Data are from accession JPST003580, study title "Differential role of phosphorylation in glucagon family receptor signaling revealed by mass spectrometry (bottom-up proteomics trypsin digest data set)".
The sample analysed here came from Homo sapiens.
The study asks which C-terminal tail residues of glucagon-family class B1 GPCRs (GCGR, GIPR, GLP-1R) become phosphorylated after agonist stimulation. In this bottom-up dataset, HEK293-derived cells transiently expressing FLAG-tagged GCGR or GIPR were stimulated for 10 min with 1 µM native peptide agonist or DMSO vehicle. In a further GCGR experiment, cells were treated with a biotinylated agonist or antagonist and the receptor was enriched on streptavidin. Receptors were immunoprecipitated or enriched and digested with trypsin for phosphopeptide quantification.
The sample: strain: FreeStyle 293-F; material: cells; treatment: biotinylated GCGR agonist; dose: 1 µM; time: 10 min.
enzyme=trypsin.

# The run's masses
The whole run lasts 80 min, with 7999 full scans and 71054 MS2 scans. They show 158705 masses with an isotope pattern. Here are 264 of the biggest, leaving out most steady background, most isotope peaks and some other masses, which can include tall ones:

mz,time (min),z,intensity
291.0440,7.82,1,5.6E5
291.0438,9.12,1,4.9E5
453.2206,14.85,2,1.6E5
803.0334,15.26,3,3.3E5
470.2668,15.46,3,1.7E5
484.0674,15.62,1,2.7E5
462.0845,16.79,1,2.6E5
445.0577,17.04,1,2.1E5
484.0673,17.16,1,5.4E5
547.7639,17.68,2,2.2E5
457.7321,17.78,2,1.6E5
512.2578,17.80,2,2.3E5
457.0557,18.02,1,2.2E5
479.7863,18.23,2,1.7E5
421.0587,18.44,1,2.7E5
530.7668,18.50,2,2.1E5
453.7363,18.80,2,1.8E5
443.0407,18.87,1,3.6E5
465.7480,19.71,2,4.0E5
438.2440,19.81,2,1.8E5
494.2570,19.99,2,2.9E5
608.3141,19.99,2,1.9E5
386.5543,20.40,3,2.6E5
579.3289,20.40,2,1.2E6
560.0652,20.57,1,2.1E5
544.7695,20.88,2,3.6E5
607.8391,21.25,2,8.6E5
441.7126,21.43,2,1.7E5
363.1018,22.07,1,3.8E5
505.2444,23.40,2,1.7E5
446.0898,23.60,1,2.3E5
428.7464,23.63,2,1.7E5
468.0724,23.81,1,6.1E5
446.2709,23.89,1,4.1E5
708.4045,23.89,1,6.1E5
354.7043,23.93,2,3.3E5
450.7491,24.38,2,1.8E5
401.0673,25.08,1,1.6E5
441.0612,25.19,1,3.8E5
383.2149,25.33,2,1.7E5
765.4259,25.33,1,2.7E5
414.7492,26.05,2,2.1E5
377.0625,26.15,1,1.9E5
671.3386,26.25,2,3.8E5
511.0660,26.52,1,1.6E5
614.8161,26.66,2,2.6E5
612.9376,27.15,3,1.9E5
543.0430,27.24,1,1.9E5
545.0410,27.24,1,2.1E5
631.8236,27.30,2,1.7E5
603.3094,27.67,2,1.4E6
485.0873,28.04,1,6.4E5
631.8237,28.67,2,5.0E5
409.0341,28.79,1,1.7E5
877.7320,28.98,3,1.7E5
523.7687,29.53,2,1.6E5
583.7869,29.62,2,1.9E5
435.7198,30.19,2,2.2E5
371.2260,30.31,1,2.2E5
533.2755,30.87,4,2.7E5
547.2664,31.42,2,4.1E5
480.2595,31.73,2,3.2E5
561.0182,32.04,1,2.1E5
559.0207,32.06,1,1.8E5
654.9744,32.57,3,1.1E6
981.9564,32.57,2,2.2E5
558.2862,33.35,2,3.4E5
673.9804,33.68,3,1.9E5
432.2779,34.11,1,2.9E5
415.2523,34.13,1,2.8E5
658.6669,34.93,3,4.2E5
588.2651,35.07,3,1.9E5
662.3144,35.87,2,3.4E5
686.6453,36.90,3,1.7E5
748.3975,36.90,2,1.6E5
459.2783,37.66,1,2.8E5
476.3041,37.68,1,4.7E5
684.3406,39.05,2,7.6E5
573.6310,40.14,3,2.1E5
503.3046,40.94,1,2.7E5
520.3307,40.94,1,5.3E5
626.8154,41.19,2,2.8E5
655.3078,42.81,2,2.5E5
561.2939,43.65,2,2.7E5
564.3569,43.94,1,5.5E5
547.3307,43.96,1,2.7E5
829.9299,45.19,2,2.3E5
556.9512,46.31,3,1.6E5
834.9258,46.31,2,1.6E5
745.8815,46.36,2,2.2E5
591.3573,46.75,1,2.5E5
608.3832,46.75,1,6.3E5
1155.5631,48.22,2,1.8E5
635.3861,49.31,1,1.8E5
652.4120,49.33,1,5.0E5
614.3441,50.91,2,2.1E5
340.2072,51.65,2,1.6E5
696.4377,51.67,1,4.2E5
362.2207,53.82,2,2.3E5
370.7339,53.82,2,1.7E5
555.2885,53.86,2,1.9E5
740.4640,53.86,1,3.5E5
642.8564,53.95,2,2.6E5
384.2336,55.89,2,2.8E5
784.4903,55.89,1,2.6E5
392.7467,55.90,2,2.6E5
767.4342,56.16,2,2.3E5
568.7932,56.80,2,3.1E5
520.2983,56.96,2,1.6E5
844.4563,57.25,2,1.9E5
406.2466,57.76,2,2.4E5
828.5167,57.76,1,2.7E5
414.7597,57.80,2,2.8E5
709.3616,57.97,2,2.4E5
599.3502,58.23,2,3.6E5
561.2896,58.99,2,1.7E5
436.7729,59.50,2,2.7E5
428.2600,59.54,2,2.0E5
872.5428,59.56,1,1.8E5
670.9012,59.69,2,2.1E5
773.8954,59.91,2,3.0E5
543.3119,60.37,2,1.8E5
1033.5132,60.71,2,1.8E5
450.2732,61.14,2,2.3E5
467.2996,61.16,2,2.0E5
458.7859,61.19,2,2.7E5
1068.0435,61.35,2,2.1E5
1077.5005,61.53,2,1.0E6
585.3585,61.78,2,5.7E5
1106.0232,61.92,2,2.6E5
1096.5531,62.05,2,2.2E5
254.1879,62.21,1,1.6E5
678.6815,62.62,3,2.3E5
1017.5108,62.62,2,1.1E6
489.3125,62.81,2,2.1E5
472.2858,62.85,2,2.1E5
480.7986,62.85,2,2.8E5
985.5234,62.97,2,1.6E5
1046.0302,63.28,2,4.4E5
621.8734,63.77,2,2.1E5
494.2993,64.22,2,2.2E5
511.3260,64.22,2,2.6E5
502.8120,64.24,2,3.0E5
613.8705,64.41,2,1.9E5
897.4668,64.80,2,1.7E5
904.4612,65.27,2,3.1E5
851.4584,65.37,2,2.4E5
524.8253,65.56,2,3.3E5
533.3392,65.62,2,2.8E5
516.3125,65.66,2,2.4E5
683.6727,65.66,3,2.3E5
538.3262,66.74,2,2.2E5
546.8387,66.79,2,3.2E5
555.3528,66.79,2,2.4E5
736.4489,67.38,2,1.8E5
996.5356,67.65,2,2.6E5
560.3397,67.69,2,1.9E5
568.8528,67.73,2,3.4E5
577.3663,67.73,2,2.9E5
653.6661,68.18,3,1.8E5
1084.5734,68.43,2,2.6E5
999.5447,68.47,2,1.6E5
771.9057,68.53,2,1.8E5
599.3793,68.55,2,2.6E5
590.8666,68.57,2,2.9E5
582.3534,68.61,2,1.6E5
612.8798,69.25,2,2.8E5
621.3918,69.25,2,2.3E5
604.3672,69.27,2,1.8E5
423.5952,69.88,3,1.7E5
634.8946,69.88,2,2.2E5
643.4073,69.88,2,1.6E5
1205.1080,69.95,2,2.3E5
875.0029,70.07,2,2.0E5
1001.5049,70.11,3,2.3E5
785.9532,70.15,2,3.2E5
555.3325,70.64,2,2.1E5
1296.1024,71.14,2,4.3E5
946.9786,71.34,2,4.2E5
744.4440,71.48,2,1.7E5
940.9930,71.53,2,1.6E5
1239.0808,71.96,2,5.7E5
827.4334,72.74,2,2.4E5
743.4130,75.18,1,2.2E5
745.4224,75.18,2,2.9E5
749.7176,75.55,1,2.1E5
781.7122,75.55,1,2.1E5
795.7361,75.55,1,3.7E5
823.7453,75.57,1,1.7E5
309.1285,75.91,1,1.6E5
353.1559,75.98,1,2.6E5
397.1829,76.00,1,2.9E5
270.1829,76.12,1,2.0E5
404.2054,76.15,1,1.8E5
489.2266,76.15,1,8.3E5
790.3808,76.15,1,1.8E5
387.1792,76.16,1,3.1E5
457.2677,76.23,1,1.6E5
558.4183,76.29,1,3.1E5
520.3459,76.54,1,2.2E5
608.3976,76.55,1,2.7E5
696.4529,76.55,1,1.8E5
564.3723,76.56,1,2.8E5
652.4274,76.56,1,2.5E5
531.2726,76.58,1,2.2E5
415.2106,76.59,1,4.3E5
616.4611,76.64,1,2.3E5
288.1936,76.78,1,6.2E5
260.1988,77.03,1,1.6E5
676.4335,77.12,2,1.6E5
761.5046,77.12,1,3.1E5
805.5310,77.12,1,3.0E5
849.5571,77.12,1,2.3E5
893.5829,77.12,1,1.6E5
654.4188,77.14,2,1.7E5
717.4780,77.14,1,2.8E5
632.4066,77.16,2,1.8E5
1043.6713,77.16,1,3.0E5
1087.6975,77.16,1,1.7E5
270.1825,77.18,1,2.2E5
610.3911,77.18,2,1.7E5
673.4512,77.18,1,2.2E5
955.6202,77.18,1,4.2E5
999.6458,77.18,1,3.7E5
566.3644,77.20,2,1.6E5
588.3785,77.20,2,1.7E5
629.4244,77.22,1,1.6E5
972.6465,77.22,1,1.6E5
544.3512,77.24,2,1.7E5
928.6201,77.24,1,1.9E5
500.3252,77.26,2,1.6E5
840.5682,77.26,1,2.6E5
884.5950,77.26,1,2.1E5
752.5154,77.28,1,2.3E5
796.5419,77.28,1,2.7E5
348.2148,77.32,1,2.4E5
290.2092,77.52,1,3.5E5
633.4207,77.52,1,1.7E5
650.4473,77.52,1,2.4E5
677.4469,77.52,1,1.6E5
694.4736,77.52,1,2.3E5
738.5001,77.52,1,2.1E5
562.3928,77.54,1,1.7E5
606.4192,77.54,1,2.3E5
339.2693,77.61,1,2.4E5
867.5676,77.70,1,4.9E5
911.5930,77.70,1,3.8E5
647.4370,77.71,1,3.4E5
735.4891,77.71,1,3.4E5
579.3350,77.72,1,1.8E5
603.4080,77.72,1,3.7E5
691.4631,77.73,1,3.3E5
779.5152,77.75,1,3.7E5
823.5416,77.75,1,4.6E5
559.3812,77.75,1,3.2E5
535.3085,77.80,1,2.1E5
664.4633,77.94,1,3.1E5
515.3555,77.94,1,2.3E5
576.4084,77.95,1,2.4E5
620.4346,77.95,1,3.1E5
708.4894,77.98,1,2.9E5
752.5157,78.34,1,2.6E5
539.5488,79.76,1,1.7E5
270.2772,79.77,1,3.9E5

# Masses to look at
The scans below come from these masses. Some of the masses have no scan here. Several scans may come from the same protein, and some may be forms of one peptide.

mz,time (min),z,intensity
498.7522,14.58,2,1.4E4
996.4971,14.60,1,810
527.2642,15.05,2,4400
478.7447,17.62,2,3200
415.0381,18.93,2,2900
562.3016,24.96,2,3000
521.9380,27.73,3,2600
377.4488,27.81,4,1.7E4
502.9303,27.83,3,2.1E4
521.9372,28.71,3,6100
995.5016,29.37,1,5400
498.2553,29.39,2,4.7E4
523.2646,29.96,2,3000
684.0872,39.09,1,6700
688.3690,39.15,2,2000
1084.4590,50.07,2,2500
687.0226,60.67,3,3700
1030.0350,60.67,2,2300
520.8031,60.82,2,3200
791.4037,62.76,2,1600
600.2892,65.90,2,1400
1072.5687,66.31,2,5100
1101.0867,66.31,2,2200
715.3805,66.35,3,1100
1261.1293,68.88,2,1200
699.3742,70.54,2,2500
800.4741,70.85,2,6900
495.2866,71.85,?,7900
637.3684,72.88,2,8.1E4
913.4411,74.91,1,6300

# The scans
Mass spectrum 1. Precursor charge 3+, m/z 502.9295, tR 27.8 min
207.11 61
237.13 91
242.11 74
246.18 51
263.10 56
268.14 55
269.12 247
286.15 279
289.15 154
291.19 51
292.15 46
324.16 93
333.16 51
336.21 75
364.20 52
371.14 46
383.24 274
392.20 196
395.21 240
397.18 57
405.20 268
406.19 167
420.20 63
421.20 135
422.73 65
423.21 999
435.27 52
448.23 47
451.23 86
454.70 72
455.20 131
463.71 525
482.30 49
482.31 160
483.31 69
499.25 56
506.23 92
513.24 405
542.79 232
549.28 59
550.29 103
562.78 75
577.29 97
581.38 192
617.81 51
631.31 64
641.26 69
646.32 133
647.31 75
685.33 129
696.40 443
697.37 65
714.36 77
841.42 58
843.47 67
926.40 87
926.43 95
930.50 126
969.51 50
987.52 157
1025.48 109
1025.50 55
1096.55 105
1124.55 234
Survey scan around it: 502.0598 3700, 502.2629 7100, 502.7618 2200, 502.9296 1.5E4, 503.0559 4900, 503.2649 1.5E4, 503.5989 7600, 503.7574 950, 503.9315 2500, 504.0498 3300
Interpretation: ERHPGSFDVVHVK
Reliability: 99%
Other contenders: none
Annotated peaks: internal VH (237.13); y2 (246.18); internal FD (263.10); b2-H2O (268.14); b2-NH3 (269.12); b2 (286.15); b5++ (289.15); y5++ (291.19); y3 (383.24); a3 (395.21); b7-H2O++ (397.18); b3-H2O (405.20); b7++ (406.19); b3 (423.21); internal VVHV (435.27); internal DVVH (451.23); b8-H2O++ (454.70); b8-NH3++ (455.20); b8++ (463.71); y4 (482.31); b9++ (513.24); y10++ (542.79); a5 (549.28); b10++ (562.78); b5 (577.29); y5 (581.38); b11++ (631.31); b6-H2O (646.32); y6 (696.40); y7 (843.47); b8 (926.40); y8 (930.50); y9-H2O (969.51); y9 (987.52); b9 (1025.48); a10 (1096.55); b10 (1124.55)

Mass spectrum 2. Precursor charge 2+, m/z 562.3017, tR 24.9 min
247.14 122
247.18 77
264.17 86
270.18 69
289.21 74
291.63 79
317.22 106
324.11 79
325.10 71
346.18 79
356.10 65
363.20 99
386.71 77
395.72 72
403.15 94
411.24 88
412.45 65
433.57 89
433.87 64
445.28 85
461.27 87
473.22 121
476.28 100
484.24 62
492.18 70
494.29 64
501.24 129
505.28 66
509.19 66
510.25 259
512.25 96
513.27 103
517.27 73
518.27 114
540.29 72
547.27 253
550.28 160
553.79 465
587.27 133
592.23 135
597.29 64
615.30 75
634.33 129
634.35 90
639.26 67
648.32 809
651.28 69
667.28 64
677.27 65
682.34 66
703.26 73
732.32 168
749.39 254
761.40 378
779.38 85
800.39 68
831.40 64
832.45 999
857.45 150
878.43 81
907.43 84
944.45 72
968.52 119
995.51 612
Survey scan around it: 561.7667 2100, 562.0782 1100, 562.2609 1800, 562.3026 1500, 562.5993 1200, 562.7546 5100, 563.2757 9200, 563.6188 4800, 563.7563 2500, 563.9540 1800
Interpretation: KYALTGDEVK
Reliability: 99%
Other contenders: none
Annotated peaks: a2 (264.17); b3-NH3 (346.18); b3 (363.20); internal TGDE (403.15); y4-NH3 (473.22); b4 (476.28); y5 (547.27); p-NH3++ (553.79); b6 (634.35); y6 (648.32); b7 (749.39); y7 (761.40); y8 (832.45); b8 (878.43); y9 (995.51)

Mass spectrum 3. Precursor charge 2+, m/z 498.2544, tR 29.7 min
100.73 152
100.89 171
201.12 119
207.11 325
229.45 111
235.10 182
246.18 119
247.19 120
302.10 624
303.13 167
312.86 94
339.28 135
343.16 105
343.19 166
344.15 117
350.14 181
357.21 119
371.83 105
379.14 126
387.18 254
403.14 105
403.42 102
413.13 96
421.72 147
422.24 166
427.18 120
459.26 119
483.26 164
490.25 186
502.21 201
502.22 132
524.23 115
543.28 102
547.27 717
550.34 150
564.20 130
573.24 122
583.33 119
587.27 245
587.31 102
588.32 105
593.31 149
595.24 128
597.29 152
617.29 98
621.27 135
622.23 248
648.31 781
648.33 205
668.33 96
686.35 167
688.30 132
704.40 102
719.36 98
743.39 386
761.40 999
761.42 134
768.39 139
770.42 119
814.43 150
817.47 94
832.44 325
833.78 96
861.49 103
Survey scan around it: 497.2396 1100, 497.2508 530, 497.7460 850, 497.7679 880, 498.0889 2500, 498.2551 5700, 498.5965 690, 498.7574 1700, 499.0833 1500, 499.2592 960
Relative to scan 2, the neutral mass is about 128.09 Da lighter. The peaks in common include scan 2's y5, y6, y7 and y8. Moved by the same mass: scan 2's b3 to 235.10 (b2 here).
Interpretation: YALTGDEVK
Reliability: 99%
Other contenders: none
Annotated peaks: a2 (207.11); b2 (235.10); y2 (246.18); internal GDE (302.10); y3-H2O (357.21); internal LTGD (387.18); internal TGDE (403.14); y4 (490.25); y5 (547.27); y6 (648.31); y7-H2O (743.39); y7 (761.40); y8-H2O (814.43); y8 (832.44)

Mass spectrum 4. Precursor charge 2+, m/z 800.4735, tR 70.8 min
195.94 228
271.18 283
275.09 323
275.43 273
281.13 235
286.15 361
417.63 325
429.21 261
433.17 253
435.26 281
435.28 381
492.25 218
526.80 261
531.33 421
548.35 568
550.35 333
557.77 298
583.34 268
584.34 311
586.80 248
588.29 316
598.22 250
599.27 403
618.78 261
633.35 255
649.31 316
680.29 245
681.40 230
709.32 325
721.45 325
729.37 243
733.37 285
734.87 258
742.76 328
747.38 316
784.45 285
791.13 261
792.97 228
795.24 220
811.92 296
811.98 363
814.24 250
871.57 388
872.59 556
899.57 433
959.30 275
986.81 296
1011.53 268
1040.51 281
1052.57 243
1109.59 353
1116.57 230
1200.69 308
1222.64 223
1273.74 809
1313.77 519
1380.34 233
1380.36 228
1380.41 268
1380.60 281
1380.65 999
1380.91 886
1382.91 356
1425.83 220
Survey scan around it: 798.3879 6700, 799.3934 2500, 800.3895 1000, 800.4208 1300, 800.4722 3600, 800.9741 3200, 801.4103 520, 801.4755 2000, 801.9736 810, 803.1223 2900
Interpretation: (cam)-LREC(cam)LPLIIFLR
Reliability: 35%
Other contenders: none
Annotated peaks: y2-NH3 (271.18); y3 (435.26); b8++ (526.80); y4-NH3 (531.33); y4 (548.35); b9++ (583.34); b4-NH3 (599.27); b5 (729.37); y7 (871.57); b8 (1052.57); y10 (1273.74); b11 (1425.83)

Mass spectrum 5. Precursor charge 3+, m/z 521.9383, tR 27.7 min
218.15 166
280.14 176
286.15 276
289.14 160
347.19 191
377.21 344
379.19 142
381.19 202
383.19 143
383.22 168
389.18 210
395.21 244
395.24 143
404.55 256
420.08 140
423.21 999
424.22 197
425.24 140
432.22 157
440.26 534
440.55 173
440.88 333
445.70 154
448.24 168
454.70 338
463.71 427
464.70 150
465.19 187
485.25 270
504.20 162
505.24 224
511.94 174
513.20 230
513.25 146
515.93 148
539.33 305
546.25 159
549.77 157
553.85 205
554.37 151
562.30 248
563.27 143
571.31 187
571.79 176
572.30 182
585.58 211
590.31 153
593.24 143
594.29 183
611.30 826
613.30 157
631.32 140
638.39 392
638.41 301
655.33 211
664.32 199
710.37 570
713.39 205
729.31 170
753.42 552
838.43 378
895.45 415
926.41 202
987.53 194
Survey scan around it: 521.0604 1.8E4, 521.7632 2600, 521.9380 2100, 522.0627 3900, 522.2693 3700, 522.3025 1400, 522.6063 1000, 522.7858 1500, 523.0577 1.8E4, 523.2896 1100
Relative to scan 1, the neutral mass is about 57.03 Da heavier. The peaks in common include scan 1's b2, b3, b8, b8++ and b9++. Moved by the same mass: that scan's y3 to 440.26, y4 to 539.33, y5 to 638.39, y6 to 753.42, y8 to 987.53.
Interpretation: ERHPGSFDVVH(cam)VK
Reliability: 70%
Other contenders: none
Annotated peaks: b5-H2O++ (280.14); b2 (286.15); y6++ (377.21); internal PGSF (389.18); a3 (395.21); b3 (423.21); y3 (440.26); b8-H2O++ (454.70); b8++ (463.71); y8-H2O++ (485.25); b9++ (513.25); p-H2O+++ (515.93); y4 (539.33); y10-H2O++ (562.30); y10++ (571.31); y11-NH3++ (631.32); y5 (638.39); b6 (664.32); y6 (753.42); b8 (926.41); y8 (987.53)

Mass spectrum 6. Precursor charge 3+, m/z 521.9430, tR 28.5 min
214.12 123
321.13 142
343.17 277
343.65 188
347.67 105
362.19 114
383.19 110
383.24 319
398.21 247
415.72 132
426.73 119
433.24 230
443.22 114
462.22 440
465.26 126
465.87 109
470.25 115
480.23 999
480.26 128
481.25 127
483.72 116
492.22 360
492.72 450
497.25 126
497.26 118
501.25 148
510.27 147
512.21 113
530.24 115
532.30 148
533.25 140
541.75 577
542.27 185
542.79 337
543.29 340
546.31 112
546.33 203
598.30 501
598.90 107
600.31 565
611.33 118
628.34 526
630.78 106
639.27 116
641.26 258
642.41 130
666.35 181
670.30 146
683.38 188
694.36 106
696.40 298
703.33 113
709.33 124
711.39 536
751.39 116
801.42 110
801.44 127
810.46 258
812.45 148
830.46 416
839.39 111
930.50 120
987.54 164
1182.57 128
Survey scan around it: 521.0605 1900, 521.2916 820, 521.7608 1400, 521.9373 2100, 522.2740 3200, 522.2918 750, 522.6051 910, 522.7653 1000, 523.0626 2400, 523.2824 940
Interpretation: E(cam)RHPGSFDVVHVK
Reliability: 10%
Other contenders: ERH(cam)PGSFDVVHVK (confidence 10%); (cam)-ERHPGSFDVVHVK (confidence 10%)
The doubt is over which residue is modified.
Annotated peaks, assuming the first: b2 (343.17); y10+++ (362.19); y3 (383.24); b3-H2O (462.22); b3 (480.23); b8++ (492.22); b9++ (541.75); y10++ (542.79); y10++ isotope (543.29); y6 (696.40); b6-H2O (703.33); y8 (930.50)

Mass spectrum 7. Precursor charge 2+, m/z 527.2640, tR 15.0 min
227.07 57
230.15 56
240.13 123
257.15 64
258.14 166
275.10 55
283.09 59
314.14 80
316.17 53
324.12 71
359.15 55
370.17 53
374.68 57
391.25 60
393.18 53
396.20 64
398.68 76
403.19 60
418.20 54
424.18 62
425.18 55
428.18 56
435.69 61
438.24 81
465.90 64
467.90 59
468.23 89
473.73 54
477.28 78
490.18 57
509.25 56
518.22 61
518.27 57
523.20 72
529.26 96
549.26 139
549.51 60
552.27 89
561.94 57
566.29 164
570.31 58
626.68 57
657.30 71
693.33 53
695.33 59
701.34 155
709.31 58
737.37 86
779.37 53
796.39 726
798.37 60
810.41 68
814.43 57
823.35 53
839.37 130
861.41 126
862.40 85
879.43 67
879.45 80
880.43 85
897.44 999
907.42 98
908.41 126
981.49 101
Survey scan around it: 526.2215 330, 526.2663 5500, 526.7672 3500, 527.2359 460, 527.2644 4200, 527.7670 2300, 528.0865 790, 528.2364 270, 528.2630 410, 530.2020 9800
Interpretation: (cam)-VTTEQYQK
Reliability: 80%
Other contenders: none
Annotated peaks: a2 (230.15); b2-H2O (240.13); b2 (258.14); p-H2O++ (518.27); y4-NH3 (549.26); y4 (566.29); y5 (695.33); b6 (779.37); y6 (796.39); y7-H2O (879.43); y7 (897.44); b7 (907.42)

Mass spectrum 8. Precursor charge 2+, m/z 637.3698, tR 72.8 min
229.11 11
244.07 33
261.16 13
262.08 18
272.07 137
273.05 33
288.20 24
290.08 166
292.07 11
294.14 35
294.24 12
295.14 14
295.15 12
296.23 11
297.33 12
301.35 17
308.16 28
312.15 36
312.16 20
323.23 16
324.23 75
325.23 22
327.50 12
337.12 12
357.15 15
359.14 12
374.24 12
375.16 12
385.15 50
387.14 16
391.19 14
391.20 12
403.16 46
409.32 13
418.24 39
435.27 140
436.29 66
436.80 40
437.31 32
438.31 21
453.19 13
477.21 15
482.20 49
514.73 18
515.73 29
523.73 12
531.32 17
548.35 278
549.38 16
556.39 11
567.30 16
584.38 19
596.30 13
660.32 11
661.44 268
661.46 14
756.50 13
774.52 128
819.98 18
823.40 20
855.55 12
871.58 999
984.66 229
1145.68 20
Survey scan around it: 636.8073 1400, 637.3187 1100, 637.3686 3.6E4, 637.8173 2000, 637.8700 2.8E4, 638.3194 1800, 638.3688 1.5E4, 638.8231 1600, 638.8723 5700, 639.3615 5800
Interpretation: EC(cam)LPLIIFLR
Reliability: 99%
Other contenders: none
Annotated peaks: a2 (262.08); b2-H2O (272.07); y2 (288.20); b2 (290.08); internal LPL (324.23); internal IIF (374.24); a3 (375.16); b3-H2O (385.15); b3 (403.16); y3-NH3 (418.24); y3 (435.27); y7++ (436.29); internal LPLI (437.31); b4-H2O (482.20); y4-NH3 (531.32); y4 (548.35); internal PLIIF (584.38); y5 (661.44); y6 (774.52); y7 (871.58); y8 (984.66)

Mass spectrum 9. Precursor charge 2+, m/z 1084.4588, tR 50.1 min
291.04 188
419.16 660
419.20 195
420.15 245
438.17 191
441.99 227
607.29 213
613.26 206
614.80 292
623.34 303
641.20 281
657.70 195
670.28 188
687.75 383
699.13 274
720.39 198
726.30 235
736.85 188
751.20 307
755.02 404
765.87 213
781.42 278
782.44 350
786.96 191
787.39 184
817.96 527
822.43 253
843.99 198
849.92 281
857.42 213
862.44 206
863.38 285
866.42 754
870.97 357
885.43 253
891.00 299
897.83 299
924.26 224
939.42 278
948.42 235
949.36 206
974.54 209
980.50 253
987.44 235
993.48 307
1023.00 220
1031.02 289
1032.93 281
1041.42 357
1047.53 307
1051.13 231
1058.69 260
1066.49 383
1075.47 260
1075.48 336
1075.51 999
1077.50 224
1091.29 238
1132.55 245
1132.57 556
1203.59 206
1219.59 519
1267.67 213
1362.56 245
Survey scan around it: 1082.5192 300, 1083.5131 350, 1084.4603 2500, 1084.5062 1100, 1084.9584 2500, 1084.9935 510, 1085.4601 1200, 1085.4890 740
Interpretation: unidentified

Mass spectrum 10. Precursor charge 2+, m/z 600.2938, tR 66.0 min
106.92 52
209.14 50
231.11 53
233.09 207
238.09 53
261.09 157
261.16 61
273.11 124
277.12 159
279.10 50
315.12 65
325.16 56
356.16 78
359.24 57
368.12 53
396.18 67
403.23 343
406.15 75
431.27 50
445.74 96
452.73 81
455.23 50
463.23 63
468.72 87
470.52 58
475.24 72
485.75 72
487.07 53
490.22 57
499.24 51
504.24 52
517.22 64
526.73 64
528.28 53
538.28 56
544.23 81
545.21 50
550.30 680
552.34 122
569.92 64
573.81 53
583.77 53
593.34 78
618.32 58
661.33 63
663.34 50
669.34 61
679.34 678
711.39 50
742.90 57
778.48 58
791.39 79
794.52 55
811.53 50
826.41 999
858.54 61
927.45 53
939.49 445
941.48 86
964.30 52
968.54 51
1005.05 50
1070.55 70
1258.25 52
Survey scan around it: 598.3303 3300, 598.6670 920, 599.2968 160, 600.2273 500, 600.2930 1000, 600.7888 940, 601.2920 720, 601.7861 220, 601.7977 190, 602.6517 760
Interpretation: EMLFEFIDR
Reliability: 99%
Other contenders: none
Annotated peaks: a2 (233.09); b2 (261.09); y2-NH3 (273.11); internal FE (277.12); b3-H2O (356.16); y3 (403.23); y4 (550.30); y5-H2O (661.33); y5 (679.34); y6 (826.41); y7 (939.49); y8 (1070.55)

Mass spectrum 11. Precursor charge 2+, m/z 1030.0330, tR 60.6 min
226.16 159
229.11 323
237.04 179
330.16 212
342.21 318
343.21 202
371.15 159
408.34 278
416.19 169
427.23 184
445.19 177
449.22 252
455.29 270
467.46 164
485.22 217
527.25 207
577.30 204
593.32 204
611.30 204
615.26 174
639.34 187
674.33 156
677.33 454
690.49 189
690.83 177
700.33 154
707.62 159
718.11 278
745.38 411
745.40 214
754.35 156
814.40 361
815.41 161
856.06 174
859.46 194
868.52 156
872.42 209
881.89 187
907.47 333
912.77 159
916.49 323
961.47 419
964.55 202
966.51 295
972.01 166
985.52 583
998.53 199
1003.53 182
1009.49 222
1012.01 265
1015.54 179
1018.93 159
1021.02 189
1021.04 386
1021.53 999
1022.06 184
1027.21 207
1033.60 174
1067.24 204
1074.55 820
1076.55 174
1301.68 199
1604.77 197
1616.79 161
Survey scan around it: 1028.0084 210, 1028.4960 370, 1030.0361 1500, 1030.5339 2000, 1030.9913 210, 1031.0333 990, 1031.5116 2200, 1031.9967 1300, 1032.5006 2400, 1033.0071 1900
Interpretation: EVIIDSTNIIFHC(cam)AATVR
Reliability: 99%
Other contenders: none
Annotated peaks: b2 (229.11); b3 (342.21); b4 (455.29); b6-H2O (639.34); y6 (677.33); y13++ (745.38); y7 (814.40); b8 (872.42); y16-NH3++ (907.47); y8 (961.47); b9 (985.52); p-H2O++ (1021.04); p-NH3++ (1021.53); y9 (1074.55); y11 (1301.68); y14 (1604.77)

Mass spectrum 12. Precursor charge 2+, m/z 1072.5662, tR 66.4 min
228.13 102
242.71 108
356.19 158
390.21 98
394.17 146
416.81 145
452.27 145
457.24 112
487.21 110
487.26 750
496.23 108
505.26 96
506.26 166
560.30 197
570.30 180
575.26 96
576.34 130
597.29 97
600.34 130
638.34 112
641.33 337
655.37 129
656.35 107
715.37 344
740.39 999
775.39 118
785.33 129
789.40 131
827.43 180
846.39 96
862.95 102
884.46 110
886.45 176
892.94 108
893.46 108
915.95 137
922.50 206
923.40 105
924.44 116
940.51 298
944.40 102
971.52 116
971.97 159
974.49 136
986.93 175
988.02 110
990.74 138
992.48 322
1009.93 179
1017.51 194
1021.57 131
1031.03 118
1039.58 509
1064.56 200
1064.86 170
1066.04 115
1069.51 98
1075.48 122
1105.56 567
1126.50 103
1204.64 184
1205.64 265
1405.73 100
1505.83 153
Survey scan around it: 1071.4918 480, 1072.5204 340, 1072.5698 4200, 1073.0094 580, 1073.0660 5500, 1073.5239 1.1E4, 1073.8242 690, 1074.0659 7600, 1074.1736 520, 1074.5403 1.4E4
Interpretation: GIDVQQVSLVINYDLPTNR
Reliability: 99%
Other contenders: none
Annotated peaks: internal VQ (228.13); internal VQQ (356.19); y3 (390.21); y4 (487.26); b6 (641.33); y6 (715.37); b7 (740.39); b8 (827.43); b9-H2O (922.50); b9 (940.51); y8 (992.48); b10-H2O (1021.57); b10 (1039.58); y9 (1105.56); y10 (1204.64); y10 isotope (1205.64)

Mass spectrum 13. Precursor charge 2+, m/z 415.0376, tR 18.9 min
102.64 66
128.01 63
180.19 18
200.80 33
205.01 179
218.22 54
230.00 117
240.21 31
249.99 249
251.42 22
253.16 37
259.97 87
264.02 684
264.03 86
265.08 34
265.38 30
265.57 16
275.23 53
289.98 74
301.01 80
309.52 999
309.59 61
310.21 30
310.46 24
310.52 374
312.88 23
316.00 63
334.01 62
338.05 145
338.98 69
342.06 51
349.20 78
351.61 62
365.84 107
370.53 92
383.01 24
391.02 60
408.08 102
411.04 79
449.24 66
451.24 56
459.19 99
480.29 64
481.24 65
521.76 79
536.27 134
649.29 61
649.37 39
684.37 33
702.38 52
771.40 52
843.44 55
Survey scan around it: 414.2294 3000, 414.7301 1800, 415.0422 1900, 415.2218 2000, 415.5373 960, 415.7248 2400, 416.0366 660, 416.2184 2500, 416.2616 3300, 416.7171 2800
Interpretation: none found

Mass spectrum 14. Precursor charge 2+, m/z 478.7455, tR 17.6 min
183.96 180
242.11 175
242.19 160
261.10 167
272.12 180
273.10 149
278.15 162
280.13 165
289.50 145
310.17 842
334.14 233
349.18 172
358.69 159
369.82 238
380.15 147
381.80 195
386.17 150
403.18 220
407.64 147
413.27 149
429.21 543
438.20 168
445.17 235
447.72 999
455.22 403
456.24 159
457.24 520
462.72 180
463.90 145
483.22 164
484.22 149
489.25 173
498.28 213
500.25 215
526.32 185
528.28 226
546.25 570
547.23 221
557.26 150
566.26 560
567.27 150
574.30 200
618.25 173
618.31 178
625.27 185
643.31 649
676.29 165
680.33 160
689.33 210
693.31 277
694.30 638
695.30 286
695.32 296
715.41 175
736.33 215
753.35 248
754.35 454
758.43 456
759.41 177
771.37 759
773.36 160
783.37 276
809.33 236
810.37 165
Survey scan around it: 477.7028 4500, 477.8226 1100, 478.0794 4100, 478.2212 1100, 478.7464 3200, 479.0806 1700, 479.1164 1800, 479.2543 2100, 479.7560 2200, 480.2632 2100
Interpretation: (cam)-KQDAFYK
Reliability: 85%
Other contenders: none
Annotated peaks: b4-NH3++ (242.11); y2 (310.17); internal DAF (334.14); b3 (429.21); y3 (457.24); b4-NH3 (483.22); b4 (500.25); y4 (528.28); y5 (643.31); y6-H2O (753.35); y6-NH3 (754.35); y6 (771.37); b6 (810.37)

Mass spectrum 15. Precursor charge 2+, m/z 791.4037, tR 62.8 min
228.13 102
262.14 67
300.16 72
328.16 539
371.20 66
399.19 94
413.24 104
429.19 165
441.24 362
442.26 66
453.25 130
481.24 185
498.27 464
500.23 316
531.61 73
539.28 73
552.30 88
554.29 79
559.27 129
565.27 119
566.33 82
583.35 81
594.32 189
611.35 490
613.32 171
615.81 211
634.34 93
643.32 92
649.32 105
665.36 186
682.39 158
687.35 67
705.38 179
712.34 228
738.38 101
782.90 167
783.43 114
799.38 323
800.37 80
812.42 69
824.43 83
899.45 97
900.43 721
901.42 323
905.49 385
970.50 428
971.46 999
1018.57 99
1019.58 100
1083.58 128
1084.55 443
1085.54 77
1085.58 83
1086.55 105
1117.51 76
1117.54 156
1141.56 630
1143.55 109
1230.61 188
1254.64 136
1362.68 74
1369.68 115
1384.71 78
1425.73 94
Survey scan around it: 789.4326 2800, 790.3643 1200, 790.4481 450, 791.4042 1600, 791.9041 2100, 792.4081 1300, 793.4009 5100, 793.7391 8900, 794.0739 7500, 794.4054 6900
Interpretation: (cam)-VGNLGLATSFFNER
Reliability: 75%
Other contenders: none
Annotated peaks: internal NL (228.13); a3 (300.16); b3 (328.16); b4 (441.24); b5-NH3 (481.24); b5 (498.27); y4 (565.27); b6-NH3 (594.32); b6 (611.35); b7-NH3 (665.36); b7 (682.39); y5 (712.34); p-NH3++ (782.90); b8 (783.43); y6 (799.38); y7 (900.43); y8 (971.46); y9 (1084.55); y10 (1141.56); y11 (1254.64); y13 (1425.73)

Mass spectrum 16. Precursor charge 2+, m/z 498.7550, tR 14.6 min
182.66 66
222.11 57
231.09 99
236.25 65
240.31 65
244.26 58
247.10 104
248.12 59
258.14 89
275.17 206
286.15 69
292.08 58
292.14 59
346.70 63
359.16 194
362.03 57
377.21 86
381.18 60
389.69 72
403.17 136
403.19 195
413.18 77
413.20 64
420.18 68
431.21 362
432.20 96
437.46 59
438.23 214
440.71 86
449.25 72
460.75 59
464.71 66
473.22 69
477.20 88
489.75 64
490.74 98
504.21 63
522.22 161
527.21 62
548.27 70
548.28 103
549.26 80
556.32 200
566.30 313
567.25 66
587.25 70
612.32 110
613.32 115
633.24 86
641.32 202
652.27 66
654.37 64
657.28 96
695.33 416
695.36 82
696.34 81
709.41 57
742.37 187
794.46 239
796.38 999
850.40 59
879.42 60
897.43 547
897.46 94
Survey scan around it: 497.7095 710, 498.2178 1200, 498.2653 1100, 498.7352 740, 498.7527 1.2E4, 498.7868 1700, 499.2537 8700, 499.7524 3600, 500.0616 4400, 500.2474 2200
Interpretation: VTTEQYQK
Reliability: 99%
Other contenders: none
Annotated peaks: y2-NH3 (258.14); y2 (275.17); internal TEQ (359.16); y6-H2O++ (389.69); b4-H2O (413.20); internal QYQ (420.18); b4 (431.21); y3 (438.23); y7-NH3++ (440.71); p-H2O++ (489.75); internal TEQY (522.22); y4-H2O (548.28); y4-NH3 (549.26); y4 (566.30); y5 (695.33); y6 (796.38); b7 (850.40); y7-H2O (879.42); y7 (897.43)

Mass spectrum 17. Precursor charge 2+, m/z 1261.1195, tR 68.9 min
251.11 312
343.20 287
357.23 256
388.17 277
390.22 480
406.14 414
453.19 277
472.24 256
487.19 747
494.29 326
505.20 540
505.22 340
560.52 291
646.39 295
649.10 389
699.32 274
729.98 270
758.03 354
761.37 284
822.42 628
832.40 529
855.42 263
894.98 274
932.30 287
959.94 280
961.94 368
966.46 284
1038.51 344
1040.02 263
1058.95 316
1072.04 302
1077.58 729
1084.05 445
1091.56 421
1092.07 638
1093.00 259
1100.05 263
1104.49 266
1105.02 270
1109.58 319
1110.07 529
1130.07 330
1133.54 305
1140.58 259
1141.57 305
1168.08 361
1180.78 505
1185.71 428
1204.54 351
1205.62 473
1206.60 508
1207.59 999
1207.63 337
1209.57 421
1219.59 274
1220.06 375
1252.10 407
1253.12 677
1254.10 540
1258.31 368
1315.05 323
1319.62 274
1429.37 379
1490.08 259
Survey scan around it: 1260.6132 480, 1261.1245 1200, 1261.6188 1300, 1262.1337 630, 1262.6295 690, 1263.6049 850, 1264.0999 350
Interpretation: (cam)-SC(cam)TVLNVEGDALGAGLLQNYVDR
Reliability: 40%
Other contenders: none
Annotated peaks: b3 (406.14); b4-H2O (487.19); b4 (505.20); y9 (1077.58); y11 (1205.62); p-H2O++ (1252.10)

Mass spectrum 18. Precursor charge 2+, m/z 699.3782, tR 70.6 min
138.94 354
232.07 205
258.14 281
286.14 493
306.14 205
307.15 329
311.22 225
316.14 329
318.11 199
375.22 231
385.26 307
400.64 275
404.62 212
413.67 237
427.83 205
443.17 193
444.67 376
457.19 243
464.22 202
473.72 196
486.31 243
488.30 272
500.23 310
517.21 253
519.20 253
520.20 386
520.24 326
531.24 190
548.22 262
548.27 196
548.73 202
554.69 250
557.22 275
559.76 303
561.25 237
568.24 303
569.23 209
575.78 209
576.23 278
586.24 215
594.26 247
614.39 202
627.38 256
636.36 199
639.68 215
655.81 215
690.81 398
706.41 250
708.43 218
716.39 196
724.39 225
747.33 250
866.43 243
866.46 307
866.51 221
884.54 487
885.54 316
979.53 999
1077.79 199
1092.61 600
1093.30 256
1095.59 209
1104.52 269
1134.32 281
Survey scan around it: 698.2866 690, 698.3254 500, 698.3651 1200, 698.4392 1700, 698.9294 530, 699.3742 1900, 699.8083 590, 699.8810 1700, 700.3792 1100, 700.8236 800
Interpretation: TGFLIC(cam)AFLVEK
Reliability: 99%
Other contenders: none
Annotated peaks: y2-H2O (258.14); b3 (306.14); y3 (375.22); y4 (488.30); y6 (706.41); y7 (866.43); y8 (979.53); y9 (1092.61)

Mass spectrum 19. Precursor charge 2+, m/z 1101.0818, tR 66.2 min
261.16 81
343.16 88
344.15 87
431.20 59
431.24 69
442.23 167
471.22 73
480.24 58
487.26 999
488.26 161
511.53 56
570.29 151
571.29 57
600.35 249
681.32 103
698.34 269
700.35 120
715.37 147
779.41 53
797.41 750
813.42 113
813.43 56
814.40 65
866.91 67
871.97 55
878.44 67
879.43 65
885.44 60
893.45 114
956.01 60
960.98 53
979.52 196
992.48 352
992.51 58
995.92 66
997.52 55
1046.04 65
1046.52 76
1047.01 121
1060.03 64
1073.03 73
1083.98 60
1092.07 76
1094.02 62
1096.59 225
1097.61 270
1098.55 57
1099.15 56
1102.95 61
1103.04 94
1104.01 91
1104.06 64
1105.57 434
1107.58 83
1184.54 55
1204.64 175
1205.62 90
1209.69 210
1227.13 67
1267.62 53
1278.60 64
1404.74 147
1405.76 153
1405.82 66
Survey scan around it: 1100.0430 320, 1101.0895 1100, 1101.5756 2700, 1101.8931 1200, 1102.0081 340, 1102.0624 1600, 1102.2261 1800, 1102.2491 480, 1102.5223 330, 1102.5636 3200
Relative to scan 12, this peptide measures about 57.03 Da heavier. The peaks in common include that scan's y4, y6, y8, y9 and y10. Moved by the same mass: that scan's b7 to 797.41, b9 to 997.52, b10 to 1096.59.
Interpretation: (cam)-GIDVQQVSLVINYDLPTNR
Reliability: 70%
Other contenders: none
Annotated peaks: b3 (343.16); b4 (442.23); internal DVQQ (471.22); y4 (487.26); b5 (570.29); y5 (600.35); b6-NH3 (681.32); b6 (698.34); y6 (715.37); b7-H2O (779.41); b7 (797.41); y15-NH3++ (871.97); y7 (878.44); b9-H2O (979.52); y8 (992.48); b9 (997.52); p-H2O++ (1092.07); b10 (1096.59); y9 (1105.57); y10 (1204.64); b11 (1209.69); y12 (1404.74); y12 isotope (1405.76)

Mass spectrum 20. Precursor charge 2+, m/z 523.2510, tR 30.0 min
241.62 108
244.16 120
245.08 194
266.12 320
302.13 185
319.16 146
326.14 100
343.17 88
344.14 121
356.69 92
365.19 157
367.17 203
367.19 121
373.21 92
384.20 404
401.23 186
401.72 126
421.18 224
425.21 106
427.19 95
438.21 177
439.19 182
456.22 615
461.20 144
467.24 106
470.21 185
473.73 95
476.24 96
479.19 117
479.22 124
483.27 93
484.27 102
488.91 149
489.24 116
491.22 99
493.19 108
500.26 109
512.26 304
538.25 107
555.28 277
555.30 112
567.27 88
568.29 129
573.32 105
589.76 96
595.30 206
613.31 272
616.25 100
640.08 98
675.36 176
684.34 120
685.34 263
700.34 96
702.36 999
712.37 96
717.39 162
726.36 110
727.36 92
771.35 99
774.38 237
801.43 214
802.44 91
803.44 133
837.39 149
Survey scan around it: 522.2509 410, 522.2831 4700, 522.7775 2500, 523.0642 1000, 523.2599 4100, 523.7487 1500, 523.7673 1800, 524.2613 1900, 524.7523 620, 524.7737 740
Interpretation: EDVFVHQTA
Reliability: 98%
Other contenders: none
Annotated peaks: b2 (245.08); internal HQ (266.12); y3-NH3 (302.13); y3 (319.16); b3-H2O (326.14); y6-NH3++ (343.17); b3 (344.14); internal HQT (367.17); internal FVH (384.20); y4-H2O (438.21); y4-NH3 (439.19); y4 (456.22); b8-NH3++ (470.21); internal VFVH (483.27); b4 (491.22); internal FVHQ (512.26); y5-NH3 (538.25); y5 (555.28); y6-H2O (684.34); y6-NH3 (685.34); y6 (702.36); b6 (727.36); y7 (801.43); b7-H2O (837.39)

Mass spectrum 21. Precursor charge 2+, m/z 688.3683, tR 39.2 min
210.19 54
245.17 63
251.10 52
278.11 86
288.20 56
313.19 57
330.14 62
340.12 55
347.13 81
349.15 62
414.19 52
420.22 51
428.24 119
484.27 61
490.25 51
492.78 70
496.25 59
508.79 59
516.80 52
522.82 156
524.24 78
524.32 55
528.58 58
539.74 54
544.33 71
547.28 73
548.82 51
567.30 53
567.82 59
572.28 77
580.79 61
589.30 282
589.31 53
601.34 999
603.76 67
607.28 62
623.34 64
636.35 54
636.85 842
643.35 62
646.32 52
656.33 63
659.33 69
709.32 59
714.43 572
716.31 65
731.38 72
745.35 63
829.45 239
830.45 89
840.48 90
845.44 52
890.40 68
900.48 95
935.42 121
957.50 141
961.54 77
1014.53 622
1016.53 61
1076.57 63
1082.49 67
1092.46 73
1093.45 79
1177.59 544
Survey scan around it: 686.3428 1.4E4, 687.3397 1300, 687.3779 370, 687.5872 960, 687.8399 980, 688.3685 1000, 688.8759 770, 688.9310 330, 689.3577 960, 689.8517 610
Interpretation: VVYGGADIGQQIR
Reliability: 99%
Other contenders: none
Annotated peaks: internal YGG (278.11); y2 (288.20); internal YGGA (349.15); internal DIGQ (414.19); y4 (544.33); b6 (547.28); y11-NH3++ (580.79); y11++ (589.30); y5 (601.34); y6 (714.43); y7 (829.45); y8 (900.48); y9 (957.50); y10 (1014.53); y11 (1177.59)

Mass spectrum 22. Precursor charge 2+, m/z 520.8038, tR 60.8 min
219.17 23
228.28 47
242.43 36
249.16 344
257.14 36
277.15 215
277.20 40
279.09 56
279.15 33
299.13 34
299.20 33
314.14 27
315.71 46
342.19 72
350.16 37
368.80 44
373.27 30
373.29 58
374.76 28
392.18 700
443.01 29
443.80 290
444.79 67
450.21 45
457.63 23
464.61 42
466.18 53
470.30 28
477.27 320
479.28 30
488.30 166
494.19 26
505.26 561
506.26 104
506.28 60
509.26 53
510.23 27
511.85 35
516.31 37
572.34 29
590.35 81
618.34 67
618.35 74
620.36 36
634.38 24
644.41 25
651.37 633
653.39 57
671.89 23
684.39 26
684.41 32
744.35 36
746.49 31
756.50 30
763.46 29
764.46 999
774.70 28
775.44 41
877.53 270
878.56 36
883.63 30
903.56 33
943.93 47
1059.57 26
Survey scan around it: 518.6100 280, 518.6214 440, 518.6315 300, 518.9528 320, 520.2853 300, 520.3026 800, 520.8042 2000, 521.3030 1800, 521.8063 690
Interpretation: YLIYDIIK
Reliability: 99%
Other contenders: none
Annotated peaks: a2 (249.16); b2 (277.15); internal YD (279.09); y3 (373.29); internal IYD (392.18); y4-H2O (470.30); y4 (488.30); internal LIYD (505.26); y5 (651.37); y6 (764.46); y7 (877.53)

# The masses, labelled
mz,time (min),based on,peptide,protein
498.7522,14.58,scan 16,VTTEQYQK,CHCHD3
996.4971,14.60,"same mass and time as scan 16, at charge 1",VTTEQYQK,CHCHD3
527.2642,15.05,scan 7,(cam)-VTTEQYQK (uncertain),"CHCHD3, if the peptide is right"
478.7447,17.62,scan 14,(cam)-KQDAFYK,CHCHD3
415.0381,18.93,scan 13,not assigned,-
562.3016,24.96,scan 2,KYALTGDEVK,RPS4X (or a close relative)
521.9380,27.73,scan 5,ERHPGSFDVVH(cam)VK (uncertain),"RPS4X (or a close relative), if the peptide is right"
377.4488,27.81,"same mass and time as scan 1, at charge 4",ERHPGSFDVVHVK,RPS4X (or a close relative)
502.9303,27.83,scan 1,ERHPGSFDVVHVK,RPS4X (or a close relative)
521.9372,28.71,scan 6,E(cam)RHPGSFDVVHVK (only a guess),"RPS4X (or a close relative), if the peptide is right"
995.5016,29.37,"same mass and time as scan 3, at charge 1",YALTGDEVK,RPS4X (or a close relative)
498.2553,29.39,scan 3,YALTGDEVK,RPS4X (or a close relative)
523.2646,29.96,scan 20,EDVFVHQTA,YBX3 (or a close relative)
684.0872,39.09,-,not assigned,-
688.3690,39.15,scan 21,VVYGGADIGQQIR,DDX3X (or a close relative)
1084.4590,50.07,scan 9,not assigned,-
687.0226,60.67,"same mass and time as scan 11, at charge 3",EVIIDSTNIIFHC(cam)AATVR,FAR1
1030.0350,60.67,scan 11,EVIIDSTNIIFHC(cam)AATVR,FAR1
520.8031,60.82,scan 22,YLIYDIIK,RNGTT
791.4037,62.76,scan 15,(cam)-VGNLGLATSFFNER (uncertain),"DDX3X, if the peptide is right"
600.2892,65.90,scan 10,EMLFEFIDR,RNGTT
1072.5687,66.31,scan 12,GIDVQQVSLVINYDLPTNR,EIF4A1 (or a close relative)
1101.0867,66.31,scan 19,(cam)-GIDVQQVSLVINYDLPTNR (uncertain),"EIF4A1 (or a close relative), if the peptide is right"
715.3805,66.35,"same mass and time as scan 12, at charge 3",GIDVQQVSLVINYDLPTNR,EIF4A1 (or a close relative)
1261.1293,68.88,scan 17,(cam)-SC(cam)TVLNVEGDALGAGLLQNYVDR (only a guess),"SLC1A5, if the peptide is right"
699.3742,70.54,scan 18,TGFLIC(cam)AFLVEK,RNGTT
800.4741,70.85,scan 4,(cam)-LREC(cam)LPLIIFLR (only a guess),"RPS4X, if the peptide is right"
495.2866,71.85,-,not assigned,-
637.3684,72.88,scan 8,EC(cam)LPLIIFLR,RPS4X
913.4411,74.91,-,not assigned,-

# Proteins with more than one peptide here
- Scans 1, 2, 3 and 8: 4 peptides of Small ribosomal subunit protein eS4, X isoform (RPS4X, P62701). These scans cover residues 40-49, 53-62 and 199-211 of its 263 residues. 3 of the peptides could also come from a close relative. Scans 4, 5 and 6 may belong here too.
- Scans 10, 18 and 22: 3 peptides of mRNA-capping enzyme (RNGTT, O60942). These scans cover residues 133-144, 359-366 and 556-564 of its 597 residues.
- Scans 14 and 16: 2 peptides of MICOS complex subunit MIC19 (CHCHD3, Q9NX63). These scans cover residues 136-142 and 158-165 of its 227 residues. Scan 7 may belong here too.